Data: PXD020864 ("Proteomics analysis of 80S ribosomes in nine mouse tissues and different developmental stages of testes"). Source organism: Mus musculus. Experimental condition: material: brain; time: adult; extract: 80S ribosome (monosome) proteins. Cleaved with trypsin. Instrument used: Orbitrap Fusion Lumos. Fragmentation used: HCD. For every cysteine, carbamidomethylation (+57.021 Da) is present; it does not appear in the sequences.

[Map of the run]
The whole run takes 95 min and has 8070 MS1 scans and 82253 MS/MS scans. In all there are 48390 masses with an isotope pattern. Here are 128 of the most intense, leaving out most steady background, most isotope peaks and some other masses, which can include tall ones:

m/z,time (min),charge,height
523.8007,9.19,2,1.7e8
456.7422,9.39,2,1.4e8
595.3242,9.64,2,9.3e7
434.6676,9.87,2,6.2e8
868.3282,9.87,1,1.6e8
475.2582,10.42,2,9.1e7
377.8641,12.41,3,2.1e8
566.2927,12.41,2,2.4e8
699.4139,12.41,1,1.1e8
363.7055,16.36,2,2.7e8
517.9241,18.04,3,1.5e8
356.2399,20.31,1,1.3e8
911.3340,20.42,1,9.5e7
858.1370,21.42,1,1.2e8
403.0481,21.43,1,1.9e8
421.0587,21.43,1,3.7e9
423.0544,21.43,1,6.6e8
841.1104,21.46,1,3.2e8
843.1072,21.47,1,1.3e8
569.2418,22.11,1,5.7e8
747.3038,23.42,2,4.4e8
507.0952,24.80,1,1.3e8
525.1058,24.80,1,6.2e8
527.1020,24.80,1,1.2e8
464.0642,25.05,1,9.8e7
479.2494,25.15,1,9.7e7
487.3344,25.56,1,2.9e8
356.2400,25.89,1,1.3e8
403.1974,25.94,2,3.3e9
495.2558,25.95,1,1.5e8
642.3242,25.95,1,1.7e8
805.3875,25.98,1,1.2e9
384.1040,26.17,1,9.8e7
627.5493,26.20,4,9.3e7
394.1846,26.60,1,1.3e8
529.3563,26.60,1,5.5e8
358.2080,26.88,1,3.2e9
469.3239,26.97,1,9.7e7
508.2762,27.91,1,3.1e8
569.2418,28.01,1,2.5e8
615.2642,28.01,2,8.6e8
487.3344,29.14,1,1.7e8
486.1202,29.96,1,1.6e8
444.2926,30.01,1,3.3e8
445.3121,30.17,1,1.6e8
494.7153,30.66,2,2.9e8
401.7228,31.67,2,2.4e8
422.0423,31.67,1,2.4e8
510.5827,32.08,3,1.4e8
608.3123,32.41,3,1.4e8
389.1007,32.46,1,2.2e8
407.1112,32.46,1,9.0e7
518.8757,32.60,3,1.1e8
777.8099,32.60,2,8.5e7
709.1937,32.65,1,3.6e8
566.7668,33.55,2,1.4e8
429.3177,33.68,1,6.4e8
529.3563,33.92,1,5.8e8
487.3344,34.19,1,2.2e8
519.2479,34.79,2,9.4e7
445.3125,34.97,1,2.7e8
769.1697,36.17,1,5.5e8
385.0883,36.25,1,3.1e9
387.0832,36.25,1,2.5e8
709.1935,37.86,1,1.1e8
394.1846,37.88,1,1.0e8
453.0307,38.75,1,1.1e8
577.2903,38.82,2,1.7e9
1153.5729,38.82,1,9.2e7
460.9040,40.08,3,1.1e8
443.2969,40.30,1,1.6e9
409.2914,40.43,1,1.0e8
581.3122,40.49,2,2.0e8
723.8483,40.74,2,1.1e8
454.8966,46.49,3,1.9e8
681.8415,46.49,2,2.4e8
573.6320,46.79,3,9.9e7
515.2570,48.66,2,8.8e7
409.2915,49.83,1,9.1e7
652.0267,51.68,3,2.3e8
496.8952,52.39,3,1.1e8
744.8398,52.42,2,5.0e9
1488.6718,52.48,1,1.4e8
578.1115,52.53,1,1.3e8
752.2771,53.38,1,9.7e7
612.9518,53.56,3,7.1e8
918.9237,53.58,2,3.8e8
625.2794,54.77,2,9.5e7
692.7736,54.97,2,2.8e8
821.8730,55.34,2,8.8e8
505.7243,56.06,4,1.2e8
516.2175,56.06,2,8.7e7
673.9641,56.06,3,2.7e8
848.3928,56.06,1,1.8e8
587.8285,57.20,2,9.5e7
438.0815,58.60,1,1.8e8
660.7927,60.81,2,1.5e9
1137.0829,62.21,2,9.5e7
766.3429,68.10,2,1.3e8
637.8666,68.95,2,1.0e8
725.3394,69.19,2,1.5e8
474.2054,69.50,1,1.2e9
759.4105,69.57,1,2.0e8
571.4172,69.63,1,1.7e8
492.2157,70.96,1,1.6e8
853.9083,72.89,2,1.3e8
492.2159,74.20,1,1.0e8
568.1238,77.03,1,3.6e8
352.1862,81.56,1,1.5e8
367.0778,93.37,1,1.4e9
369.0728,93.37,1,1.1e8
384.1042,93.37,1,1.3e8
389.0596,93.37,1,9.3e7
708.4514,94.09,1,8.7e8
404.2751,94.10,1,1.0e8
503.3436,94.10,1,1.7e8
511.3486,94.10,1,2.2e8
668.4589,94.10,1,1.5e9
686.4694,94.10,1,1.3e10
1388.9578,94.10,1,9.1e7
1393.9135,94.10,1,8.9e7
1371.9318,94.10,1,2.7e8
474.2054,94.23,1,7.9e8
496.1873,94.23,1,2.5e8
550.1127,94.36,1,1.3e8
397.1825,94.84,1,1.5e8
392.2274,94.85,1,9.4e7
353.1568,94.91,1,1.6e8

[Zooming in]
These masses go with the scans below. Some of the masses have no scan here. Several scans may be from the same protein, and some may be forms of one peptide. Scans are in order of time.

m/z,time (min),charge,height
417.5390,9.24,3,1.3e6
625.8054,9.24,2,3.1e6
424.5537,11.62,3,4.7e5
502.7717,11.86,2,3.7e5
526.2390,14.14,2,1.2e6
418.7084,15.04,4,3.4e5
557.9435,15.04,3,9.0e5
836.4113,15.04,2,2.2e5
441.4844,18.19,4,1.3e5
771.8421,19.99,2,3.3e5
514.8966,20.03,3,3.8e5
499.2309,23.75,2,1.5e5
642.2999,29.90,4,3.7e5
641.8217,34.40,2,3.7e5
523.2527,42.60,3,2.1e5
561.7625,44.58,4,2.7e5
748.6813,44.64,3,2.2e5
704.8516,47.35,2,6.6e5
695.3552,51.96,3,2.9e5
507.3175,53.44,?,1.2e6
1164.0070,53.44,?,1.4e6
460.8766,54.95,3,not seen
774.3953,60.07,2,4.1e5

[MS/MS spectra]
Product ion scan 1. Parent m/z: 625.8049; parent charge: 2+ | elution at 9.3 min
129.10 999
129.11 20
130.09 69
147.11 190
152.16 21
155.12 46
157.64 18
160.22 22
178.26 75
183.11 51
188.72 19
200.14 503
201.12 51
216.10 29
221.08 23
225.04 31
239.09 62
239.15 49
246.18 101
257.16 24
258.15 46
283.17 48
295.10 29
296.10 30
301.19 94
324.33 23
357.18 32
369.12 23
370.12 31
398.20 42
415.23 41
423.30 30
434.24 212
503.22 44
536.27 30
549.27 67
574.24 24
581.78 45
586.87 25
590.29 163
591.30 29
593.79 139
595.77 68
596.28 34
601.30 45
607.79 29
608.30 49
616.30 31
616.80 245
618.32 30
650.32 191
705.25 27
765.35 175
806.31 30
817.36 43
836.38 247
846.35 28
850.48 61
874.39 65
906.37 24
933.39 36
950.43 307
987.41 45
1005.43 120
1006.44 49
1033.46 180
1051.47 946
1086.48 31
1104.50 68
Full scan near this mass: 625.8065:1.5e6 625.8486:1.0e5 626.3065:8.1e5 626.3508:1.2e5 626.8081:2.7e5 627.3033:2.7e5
What each peak is: 147.11 (y1 +K), 246.18 (y2 +V), 434.24 (y4 +GM), 549.27 (y5 +D), 650.32 (y6 +T), 765.35 (y7 +D), 836.38 (y8 +A), 950.43 (y9 +N), 1051.47 (y10 +T), 590.29 (y11^2+ +K), 200.14 (b2 +AK), 301.19 (b3 +T), 415.23 (b4 +N), 601.30 (b6 +AD), 817.36 (b8 +TD), 874.39 (b9 +G), 1005.43 (b10 +M), 503.22 (b10^2+), 1104.50 (b11 +V), 129.10 (y1-H2O), 130.09 (y1-NH3), 933.39 (y9-NH3), 1033.46 (y10-H2O), 581.78 (y11-NH3^2+), 183.11 (b2-NH3), 283.17 (b3-H2O), 398.20 (b4-NH3), 987.41 (b10-H2O), 1086.48 (b11-H2O), 616.80 (prec-H2O^2+), 216.10 (int(TN))
Peptide call: AKTNADTDGMVK
Est. probability: 0.99
Protein: Dihydrolipoyl dehydrogenase, mitochondrial (Dld, O08749)

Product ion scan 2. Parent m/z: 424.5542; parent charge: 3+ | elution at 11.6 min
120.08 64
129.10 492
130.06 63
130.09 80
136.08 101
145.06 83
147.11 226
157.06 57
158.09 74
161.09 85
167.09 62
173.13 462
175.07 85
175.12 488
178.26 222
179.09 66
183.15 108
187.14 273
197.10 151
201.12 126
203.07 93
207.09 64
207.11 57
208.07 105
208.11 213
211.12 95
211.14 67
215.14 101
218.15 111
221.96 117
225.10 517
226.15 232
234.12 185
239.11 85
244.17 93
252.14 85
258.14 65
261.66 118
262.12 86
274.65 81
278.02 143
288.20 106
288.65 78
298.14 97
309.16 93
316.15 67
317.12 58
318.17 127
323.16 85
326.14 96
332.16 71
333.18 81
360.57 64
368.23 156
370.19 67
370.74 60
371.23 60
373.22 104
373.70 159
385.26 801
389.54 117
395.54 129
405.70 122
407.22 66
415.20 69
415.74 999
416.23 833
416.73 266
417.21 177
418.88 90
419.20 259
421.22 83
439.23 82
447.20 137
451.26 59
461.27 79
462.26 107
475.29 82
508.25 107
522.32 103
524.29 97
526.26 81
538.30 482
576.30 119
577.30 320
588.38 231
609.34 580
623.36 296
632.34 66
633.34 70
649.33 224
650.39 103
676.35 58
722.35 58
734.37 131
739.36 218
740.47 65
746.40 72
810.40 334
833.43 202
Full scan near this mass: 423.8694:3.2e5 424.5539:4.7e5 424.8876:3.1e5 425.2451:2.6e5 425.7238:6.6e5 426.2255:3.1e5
What each peak is: 175.12 (y1 +R), 288.20 (y2 +L), 451.26 (y3 +Y), 538.30 (y4 +S), 609.34 (y5 +A), 746.40 (y6 +H), 373.70 (y6^2+), 833.43 (y7 +S), 417.21 (y7^2+), 524.29 (y9^2+ +TL), 395.54 (y10^3+ +H), 225.10 (b2 +SH), 326.14 (b3 +T), 439.23 (b4 +L), 526.26 (b5 +S), 332.16 (b6^2+ +H), 734.37 (b7 +A), 158.09 (y1-NH3), 207.09 (b2-H2O), 421.22 (b4-H2O), 508.25 (b5-H2O), 323.16 (b6-H2O^2+), 197.10 (a2), 418.88 (prec-NH3^3+), 136.08 (Imm-Y)
Peptide call: SHTLSHASYLR
Est. probability: 0.99
Protein: Ankyrin-2 (Ank2, Q8C8R3)

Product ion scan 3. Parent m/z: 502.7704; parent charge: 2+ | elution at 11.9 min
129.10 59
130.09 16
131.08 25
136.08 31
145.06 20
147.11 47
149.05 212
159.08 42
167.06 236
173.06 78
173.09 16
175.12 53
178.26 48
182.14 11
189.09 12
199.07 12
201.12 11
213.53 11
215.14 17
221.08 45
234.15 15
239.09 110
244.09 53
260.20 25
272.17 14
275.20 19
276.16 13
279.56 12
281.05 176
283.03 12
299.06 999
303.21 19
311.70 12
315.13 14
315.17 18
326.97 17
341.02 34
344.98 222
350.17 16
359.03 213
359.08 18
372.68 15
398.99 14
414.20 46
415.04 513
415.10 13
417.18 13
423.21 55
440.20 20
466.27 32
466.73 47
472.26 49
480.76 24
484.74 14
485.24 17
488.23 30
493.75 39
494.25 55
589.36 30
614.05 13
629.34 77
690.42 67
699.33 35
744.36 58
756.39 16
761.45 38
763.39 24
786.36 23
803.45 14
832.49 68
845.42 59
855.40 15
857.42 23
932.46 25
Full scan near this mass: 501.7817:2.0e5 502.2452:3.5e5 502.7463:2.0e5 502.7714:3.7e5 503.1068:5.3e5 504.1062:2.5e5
What each peak is: 147.11 (y1 +K), 275.20 (y2 +K), 589.36 (y5 +SNL), 690.42 (y6 +T), 761.45 (y7 +A), 832.49 (y8 +A), 173.06 (b1 +(carb)-E), 244.09 (b2 +A), 315.13 (b3 +A), 129.10 (y1-H2O), 130.09 (y1-NH3), 145.06 (a1), 494.25 (prec-NH3^2+)
Peptide call: (carb)-EAATSNLKK
Est. probability: 0.40
Other contenders: none of these (confidence 0.60)
Protein: Serine/threonine-protein phosphatase 2A 65 kDa regulatory subunit A alpha isoform (Ppp2r1a, Q76MZ3), if the peptide is right

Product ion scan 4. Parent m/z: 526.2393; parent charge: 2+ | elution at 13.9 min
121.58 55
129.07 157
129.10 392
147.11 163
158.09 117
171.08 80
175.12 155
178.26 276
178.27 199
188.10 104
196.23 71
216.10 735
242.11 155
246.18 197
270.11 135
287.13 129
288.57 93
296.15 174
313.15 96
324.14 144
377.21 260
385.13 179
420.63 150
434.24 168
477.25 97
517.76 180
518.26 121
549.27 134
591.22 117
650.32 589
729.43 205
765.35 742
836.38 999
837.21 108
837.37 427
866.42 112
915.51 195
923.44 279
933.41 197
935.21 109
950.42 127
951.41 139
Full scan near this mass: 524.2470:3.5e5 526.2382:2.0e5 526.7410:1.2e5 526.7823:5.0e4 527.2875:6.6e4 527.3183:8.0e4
Against scan 1, the neutral mass is about 199.13 Da lighter. Shared peaks include scan 1's y1, y2, y4, y5, y6, y7, y8 and y9. Shifted by that mass: that scan's b4 to 216.10 (b2 here).
What each peak is: 147.11 (y1 +K), 246.18 (y2 +V), 434.24 (y4 +GM), 549.27 (y5 +D), 650.32 (y6 +T), 765.35 (y7 +D), 836.38 (y8 +A), 950.42 (y9 +N), 216.10 (b2 +TN), 287.13 (b3 +A), 129.10 (y1-H2O), 933.41 (y9-NH3), 270.11 (b3-NH3), 385.13 (b4-NH3), 188.10 (a2), 951.41 (y9 isotope)
Peptide call: TNADTDGMVK
Est. probability: 0.99
Protein: Dihydrolipoyl dehydrogenase, mitochondrial (Dld, O08749)

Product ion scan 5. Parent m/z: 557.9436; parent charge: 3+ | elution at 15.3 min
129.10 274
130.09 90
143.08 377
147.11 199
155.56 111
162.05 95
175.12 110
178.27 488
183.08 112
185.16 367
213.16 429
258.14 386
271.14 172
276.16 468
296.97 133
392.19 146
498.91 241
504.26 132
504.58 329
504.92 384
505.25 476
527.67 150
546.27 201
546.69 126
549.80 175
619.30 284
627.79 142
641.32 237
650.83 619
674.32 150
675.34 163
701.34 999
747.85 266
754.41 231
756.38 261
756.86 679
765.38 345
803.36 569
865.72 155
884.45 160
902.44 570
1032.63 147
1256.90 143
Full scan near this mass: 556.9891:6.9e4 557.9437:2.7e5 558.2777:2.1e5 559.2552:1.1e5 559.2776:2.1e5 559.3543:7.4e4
What each peak is: 147.11 (y1 +K), 276.16 (y2 +E), 504.26 (y4 +LD), 641.32 (y5 +H), 754.41 (y6 +I), 549.80 (y9^2+ +SEK), 650.83 (y11^2+ +SD), 701.34 (y12^2+ +T), 765.38 (y13^2+ +Q), 143.08 (b2 +AA), 271.14 (b3 +Q), 129.10 (y1-H2O), 130.09 (y1-NH3), 258.14 (y2-H2O), 756.38 (y13-H2O^2+), 756.86 (y13-NH3^2+)
Peptide call: AAQTSDSEKIHLDEK
Est. probability: 0.99
Protein: Transaldolase (Taldo1, Q93092)

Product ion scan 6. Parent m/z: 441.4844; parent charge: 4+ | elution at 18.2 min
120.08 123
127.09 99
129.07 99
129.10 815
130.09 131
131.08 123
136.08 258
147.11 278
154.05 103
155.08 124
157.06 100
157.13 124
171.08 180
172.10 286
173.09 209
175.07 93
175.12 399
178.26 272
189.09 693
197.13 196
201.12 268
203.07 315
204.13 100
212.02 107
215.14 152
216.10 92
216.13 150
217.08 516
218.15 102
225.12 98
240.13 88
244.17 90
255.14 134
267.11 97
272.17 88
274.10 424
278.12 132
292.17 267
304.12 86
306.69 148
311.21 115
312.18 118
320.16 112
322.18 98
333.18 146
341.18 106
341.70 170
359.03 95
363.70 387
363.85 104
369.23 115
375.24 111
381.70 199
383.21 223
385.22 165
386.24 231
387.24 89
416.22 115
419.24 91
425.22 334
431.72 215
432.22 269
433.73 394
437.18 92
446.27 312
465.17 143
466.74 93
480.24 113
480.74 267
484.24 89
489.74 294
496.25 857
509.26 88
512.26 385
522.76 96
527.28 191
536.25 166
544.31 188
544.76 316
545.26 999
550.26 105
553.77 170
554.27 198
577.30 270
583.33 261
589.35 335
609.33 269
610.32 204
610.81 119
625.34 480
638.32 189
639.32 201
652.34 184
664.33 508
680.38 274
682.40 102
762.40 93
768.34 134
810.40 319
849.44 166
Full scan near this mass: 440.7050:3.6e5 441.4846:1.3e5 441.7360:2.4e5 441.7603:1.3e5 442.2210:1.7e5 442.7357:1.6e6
What each peak is: 175.12 (y1 +R), 312.18 (y2 +H), 383.21 (y3 +A), 512.26 (y4 +E), 625.34 (y5 +L), 762.40 (y6 +H), 381.70 (y6^2+), 849.44 (y7 +S), 425.22 (y7^2+), 489.74 (y8^2+ +E), 553.77 (y9^2+ +Q), 610.32 (y10^2+ +L), 216.13 (b2 +SK), 544.31 (b5 +LSQ), 416.22 (y7-H2O^2+), 480.74 (y8-H2O^2+), 544.76 (y9-H2O^2+), 545.26 (y9-NH3^2+), 311.21 (b3-H2O), 527.28 (b5-NH3), 554.27 (y9^2+ isotope)
Peptide call: SKLSQLQESHLEAHR
Est. probability: 0.99
Protein: Epidermal growth factor receptor substrate 15-like 1 (Eps15l1, Q60902)

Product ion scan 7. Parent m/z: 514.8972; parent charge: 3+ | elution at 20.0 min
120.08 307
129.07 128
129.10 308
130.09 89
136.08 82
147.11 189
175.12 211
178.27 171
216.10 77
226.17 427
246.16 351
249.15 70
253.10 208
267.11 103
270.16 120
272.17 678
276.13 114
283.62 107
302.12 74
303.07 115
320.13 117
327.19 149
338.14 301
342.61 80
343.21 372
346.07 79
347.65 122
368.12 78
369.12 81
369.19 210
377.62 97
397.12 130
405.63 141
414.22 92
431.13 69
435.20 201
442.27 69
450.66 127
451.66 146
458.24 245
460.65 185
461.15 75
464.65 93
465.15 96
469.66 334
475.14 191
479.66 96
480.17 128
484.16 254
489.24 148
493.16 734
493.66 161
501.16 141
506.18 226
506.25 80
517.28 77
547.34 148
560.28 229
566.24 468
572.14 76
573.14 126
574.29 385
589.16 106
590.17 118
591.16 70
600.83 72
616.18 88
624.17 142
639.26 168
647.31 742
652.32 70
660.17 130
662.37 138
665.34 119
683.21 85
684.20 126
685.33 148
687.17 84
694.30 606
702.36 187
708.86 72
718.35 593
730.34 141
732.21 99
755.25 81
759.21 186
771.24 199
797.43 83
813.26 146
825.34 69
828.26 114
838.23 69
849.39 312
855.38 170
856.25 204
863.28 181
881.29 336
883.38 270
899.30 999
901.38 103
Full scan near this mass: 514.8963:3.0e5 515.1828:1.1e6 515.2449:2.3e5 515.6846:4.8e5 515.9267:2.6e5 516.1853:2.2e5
What each peak is: 175.12 (y1 +R), 246.16 (y2 +A), 489.24 (y4 +QD), 560.28 (y5 +A), 647.31 (y6 +S), 718.35 (y7 +A), 849.39 (y8 +M), 267.11 (b2 +HE), 338.14 (b3 +A), 435.20 (b4 +P), 566.24 (b5 +M), 283.62 (b5^2+), 694.30 (b6 +Q), 347.65 (b6^2+), 825.34 (b7 +M), 320.13 (b3-H2O)
Peptide call: HEAPMQMASAQDAR
Est. probability: 0.99
Protein: Ras-related protein Rab-3C (Rab3c, P62823)

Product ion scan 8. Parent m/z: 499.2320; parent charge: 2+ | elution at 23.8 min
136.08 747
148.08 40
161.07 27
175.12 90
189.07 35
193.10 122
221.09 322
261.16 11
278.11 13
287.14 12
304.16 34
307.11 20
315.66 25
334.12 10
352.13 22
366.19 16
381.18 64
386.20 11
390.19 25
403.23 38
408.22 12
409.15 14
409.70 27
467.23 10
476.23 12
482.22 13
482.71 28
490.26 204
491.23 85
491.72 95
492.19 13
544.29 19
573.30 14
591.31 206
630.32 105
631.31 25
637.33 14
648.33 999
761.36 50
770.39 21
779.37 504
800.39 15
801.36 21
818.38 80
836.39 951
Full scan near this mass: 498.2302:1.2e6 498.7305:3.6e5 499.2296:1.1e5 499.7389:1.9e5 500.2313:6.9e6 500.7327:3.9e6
What each peak is: 175.12 (y1 +R), 403.23 (y3 +DL), 490.26 (y4 +S), 386.20 (y3-NH3), 278.11 (int(YGG)), 136.08 (Imm-Y)
Peptide call: ETYGGSDLR
Est. probability: 0.90
Protein: V-set and immunoglobulin domain-containing protein 2 (Vsig2, Q9Z109)
Probable second peptide in the scan: YGMGTSVER [z=2] - 221.09 (b2), 304.16 (y2), 352.13 (b3), 409.15 (b4), 591.31 (y5), 648.33 (y6), 779.37 (y7), 836.39 (y8)

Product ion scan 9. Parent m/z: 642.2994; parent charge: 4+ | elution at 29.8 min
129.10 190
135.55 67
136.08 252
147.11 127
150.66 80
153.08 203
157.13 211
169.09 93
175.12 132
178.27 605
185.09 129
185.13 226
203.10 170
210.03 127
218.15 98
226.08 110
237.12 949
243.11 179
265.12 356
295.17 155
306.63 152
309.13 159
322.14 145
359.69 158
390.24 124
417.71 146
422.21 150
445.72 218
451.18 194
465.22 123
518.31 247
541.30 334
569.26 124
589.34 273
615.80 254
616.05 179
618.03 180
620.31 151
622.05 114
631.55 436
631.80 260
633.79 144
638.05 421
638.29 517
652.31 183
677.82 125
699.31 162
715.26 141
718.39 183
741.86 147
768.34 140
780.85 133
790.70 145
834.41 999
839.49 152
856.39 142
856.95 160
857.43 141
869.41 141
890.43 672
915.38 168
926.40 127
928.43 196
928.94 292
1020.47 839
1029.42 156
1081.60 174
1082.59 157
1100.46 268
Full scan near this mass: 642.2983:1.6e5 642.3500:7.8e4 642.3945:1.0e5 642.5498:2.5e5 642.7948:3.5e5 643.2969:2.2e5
What each peak is: 175.12 (y1 +R), 390.24 (y3 +SK), 518.31 (y4 +Q), 589.34 (y5 +A), 295.17 (y5^2+), 718.39 (y6 +E), 359.69 (y6^2+), 890.43 (y8 +GD), 445.72 (y8^2+), 620.31 (y11^2+ +SYV), 677.82 (y12^2+ +D), 741.86 (y13^2+ +K), 834.41 (y15^2+ +GQ), 928.43 (y17^2+ +GM), 652.31 (y18^3+ +V), 309.13 (b2 +(carb)-HQ), 465.22 (b4 +GV), 306.63 (b5^2+ +M(ox)), 768.34 (b7 +VG), 1020.47 (b10-CH4SO), 699.31 (b13-NH3^2+), 780.85 (b14-NH3^2+), 153.08 (a1), 638.05 (prec-NH3^4+), 136.08 (Imm-Y), 638.29 (prec-NH3^4+ isotope), 928.94 (y17^2+ isotope)
Peptide call: (carb)-HQGVM(ox)VGMGQKDSYVGDEAQSKR
Est. probability: 0.75
Other contenders: none of these (confidence 0.25)
Protein: Actin, cytoplasmic 2 (Actg1, P63260) (or a close relative), if the peptide is right

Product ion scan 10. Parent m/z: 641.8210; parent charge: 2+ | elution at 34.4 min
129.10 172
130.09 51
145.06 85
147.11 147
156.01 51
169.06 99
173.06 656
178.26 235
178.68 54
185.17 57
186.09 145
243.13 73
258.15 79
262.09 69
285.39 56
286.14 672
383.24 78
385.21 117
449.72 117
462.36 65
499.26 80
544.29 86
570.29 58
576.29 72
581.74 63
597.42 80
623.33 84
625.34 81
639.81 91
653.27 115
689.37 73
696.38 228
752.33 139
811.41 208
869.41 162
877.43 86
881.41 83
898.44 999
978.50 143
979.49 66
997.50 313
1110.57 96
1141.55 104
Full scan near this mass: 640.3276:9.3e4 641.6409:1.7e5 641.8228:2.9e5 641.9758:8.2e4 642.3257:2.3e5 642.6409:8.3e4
What each peak is: 147.11 (y1 +K), 383.24 (y3 +HV), 625.34 (y5 +NQ), 696.38 (y6 +A), 811.41 (y7 +D), 898.44 (y8 +S), 449.72 (y8^2+), 997.50 (y9 +V), 499.26 (y9^2+), 1110.57 (y10 +L), 173.06 (b1 +(carb)-E), 286.14 (b2 +L), 385.21 (b3 +V), 129.10 (y1-H2O), 130.09 (y1-NH3), 881.41 (y8-NH3), 979.49 (y9-H2O), 145.06 (a1), 258.15 (a2), 186.09 (int(AN))
Peptide call: (carb)-ELVSDANQHVK
Est. probability: 0.90
Protein: Serine/threonine-protein phosphatase 2A 65 kDa regulatory subunit A alpha isoform (Ppp2r1a, Q76MZ3)

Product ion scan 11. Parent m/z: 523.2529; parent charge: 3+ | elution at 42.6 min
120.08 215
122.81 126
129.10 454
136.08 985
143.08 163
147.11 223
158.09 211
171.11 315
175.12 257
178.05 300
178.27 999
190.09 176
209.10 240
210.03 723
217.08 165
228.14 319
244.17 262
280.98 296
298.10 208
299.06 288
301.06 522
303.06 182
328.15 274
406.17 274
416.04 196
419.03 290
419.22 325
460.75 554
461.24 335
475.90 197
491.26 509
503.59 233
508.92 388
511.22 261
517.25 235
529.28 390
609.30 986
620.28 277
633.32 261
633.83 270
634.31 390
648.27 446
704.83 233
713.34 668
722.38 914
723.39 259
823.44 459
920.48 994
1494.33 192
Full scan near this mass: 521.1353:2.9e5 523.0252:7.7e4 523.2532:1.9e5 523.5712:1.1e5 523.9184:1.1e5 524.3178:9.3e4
What each peak is: 175.12 (y1 +R), 609.30 (y5), 722.38 (y6 +L), 823.44 (y7 +T), 920.48 (y8 +P), 460.75 (y8^2+), 529.28 (y9^2+ +H), 633.32 (y11^2+ +HA), 713.34 (y12^2+ +C), 475.90 (y12^3+), 143.08 (b1 +(carb)-V), 511.22 (b4 +CHA), 648.27 (b5 +H), 158.09 (y1-NH3), 704.83 (y12-NH3^2+), 517.25 (prec-H2O^3+), 120.08 (Imm-F)
Peptide call: (carb)-VCHAHPTLSEAFR
Est. probability: 0.90
Protein: Dihydrolipoyl dehydrogenase, mitochondrial (Dld, O08749)

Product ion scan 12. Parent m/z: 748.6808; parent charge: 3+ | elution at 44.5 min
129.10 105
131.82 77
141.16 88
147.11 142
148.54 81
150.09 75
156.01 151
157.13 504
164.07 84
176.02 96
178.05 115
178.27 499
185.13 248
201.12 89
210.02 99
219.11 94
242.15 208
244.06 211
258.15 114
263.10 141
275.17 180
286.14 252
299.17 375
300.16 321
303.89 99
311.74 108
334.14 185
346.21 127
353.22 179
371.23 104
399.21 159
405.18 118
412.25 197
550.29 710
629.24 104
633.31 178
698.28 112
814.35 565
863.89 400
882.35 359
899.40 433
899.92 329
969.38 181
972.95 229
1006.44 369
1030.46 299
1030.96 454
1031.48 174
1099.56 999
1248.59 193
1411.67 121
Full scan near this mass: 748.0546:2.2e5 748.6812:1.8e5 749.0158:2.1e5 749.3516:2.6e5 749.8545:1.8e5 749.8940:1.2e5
What each peak is: 399.21 (y3 +HSR), 633.31 (y5 +AY), 1006.44 (y9), 1248.59 (y11 +NK), 814.35 (y14^2+ +SEY), 863.89 (y15^2+ +V), 899.40 (y16^2+ +A), 972.95 (y17^2+ +F), 1030.46 (y18^2+ +D), 185.13 (b2 +AL), 300.16 (b3 +D), 157.13 (a2), 258.15 (int(AVS)), 334.14 (int(DFA)), 1030.96 (y18^2+ isotope)
Peptide call: ALDFAVSEYNKGSNDAYHSR
Est. probability: 0.90
Protein: Cystatin-C (Cst3, P21460)

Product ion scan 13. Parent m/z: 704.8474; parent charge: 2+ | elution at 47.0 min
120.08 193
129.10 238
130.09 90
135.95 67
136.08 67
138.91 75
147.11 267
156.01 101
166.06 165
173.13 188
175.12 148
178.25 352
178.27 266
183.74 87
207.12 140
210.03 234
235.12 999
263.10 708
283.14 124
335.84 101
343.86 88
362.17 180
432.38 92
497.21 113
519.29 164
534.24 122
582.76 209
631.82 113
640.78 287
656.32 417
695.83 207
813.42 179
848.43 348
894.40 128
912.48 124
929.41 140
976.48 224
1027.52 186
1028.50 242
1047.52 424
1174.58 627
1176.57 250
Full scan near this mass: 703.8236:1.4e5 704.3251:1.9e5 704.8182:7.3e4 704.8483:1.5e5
What each peak is: 147.11 (y1 +K), 519.29 (y4 +MQI), 848.43 (y7 +NNT), 976.48 (y8 +Q), 1047.52 (y9 +A), 263.10 (b2 +DF), 362.17 (b3 +V), 129.10 (y1-H2O), 130.09 (y1-NH3), 120.08 (Imm-F)
Peptide call: DFVAQNNTMQIK
Est. probability: 0.99
Protein: Protein VAC14 homolog (Vac14, Q80WQ2)

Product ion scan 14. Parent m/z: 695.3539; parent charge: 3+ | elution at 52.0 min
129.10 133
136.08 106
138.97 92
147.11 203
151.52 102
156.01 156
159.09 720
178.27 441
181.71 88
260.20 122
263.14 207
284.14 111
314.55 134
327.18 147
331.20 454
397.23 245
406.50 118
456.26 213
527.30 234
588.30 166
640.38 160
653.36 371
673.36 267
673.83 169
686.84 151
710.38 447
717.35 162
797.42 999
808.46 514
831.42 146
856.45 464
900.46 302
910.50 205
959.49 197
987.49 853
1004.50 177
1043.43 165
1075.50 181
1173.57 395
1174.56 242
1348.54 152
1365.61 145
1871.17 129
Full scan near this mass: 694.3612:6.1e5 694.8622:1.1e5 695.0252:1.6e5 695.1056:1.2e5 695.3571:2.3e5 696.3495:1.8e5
What each peak is: 147.11 (y1 +K), 331.20 (y3 +PS), 653.36 (y7), 710.38 (y8 +G), 797.42 (y9 +S), 910.50 (y10 +I), 856.45 (b8), 987.49 (b9 +M), 1173.57 (b10 +W), 129.10 (y1-H2O), 456.26 (int(IRGE)), 159.09 (Imm-W)
Peptide call: VIRGEETAMWISGPGPAPSK at M+1
Est. probability: 0.90
Protein: cAMP and cAMP-inhibited cGMP 3',5'-cyclic phosphodiesterase 10A (Pde10a, Q8CA95)

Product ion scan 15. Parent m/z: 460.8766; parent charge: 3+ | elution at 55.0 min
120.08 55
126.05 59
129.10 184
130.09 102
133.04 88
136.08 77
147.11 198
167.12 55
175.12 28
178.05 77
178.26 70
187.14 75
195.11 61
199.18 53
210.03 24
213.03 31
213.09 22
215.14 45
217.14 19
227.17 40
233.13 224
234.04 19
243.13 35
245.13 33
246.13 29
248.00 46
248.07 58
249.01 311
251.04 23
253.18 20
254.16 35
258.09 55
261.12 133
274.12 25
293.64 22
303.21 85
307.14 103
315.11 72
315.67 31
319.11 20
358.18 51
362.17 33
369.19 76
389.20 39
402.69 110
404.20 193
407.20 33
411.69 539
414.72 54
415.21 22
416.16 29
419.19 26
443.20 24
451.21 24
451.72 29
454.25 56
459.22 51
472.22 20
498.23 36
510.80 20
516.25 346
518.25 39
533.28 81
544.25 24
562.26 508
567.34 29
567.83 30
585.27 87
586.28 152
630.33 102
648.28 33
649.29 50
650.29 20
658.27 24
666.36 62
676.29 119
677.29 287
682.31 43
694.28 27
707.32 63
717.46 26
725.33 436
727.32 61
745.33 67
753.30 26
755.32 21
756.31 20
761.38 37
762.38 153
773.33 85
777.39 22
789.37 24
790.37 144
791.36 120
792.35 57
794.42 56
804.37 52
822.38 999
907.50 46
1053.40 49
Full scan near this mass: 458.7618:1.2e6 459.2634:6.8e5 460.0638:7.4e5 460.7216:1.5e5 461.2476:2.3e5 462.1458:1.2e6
What each peak is: 147.11 (y1 +K), 648.28 (y6), 586.28 (b5), 804.37 (b7 +FA), 129.10 (y1-H2O), 130.09 (y1-NH3), 120.08 (Imm-F)
Peptide call: EVLEDFAEDGEK
Est. probability: 0.90
Protein: Dynamin-like GTPase OPA1, mitochondrial (Opa1, P58281)

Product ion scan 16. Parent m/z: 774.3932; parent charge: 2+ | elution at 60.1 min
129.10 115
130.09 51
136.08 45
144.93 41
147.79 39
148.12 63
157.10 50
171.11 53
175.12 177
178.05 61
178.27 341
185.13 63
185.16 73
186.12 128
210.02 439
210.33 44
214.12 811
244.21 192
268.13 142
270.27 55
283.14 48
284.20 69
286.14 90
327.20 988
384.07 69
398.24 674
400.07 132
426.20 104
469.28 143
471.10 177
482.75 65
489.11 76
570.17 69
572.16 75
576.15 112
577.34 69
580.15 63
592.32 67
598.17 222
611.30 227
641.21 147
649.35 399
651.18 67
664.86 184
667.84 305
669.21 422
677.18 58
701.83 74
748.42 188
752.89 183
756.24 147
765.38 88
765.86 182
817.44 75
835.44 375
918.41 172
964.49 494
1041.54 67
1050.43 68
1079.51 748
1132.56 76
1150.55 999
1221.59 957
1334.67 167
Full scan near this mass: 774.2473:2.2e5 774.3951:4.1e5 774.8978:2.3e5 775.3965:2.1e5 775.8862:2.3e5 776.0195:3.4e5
What each peak is: 175.12 (y1 +R), 592.32 (y5), 649.35 (y6 +G), 748.42 (y7 +V), 835.44 (y8 +S), 964.49 (y9 +E), 482.75 (y9^2+), 1079.51 (y10 +D), 1150.55 (y11 +A), 1221.59 (y12 +A), 611.30 (y12^2+), 1334.67 (y13 +L), 667.84 (y13^2+), 214.12 (b2 +(carb)-GI), 327.20 (b3 +L), 398.24 (b4 +A), 469.28 (b5 +A), 817.44 (y8-H2O), 186.12 (a2), 765.38 (prec-H2O^2+), 129.10 (int(VG-CO)), 157.10 (int(VG)), 185.13 (int(LA))
Peptide call: (carb)-GILAADESVGSMAKR
Est. probability: 0.90
Protein: Fructose-bisphosphate aldolase C (Aldoc, P05063)

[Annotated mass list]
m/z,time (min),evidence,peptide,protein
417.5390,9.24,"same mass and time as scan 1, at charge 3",AKTNADTDGMVK,Dld
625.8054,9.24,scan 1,AKTNADTDGMVK,Dld
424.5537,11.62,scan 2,SHTLSHASYLR,Ank2
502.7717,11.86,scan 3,(carb)-EAATSNLKK (only a guess),"Ppp2r1a, if the peptide is right"
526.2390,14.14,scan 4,TNADTDGMVK,Dld
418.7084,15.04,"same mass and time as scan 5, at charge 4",AAQTSDSEKIHLDEK,Taldo1
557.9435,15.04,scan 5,AAQTSDSEKIHLDEK,Taldo1
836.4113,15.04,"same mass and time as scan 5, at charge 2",AAQTSDSEKIHLDEK,Taldo1
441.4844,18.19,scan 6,SKLSQLQESHLEAHR,Eps15l1
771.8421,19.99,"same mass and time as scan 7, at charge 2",HEAPMQMASAQDAR,Rab3c
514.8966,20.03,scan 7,HEAPMQMASAQDAR,Rab3c
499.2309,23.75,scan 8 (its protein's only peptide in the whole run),ETYGGSDLR,Vsig2 (rests on one peptide)
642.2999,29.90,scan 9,(carb)-HQGVM(ox)VGMGQKDSYVGDEAQSKR (uncertain),"Actg1 (or a close relative), if the peptide is right"
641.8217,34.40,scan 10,(carb)-ELVSDANQHVK,Ppp2r1a
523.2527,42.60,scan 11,(carb)-VCHAHPTLSEAFR,Dld
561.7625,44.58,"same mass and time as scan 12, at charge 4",ALDFAVSEYNKGSNDAYHSR,Cst3
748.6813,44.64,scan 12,ALDFAVSEYNKGSNDAYHSR,Cst3
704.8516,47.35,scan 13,DFVAQNNTMQIK,Vac14
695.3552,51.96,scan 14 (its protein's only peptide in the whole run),VIRGEETAMWISGPGPAPSK at M+1,Pde10a (rests on one peptide)
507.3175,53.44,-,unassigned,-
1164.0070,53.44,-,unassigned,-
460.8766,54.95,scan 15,EVLEDFAEDGEK,Opa1
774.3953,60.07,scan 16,(carb)-GILAADESVGSMAKR,Aldoc

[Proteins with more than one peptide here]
- Scans 1, 4 and 11: 3 peptides of Dihydrolipoyl dehydrogenase, mitochondrial (Dld, O08749). These scans cover residues 429-440 and 483-495 of its 509 residues.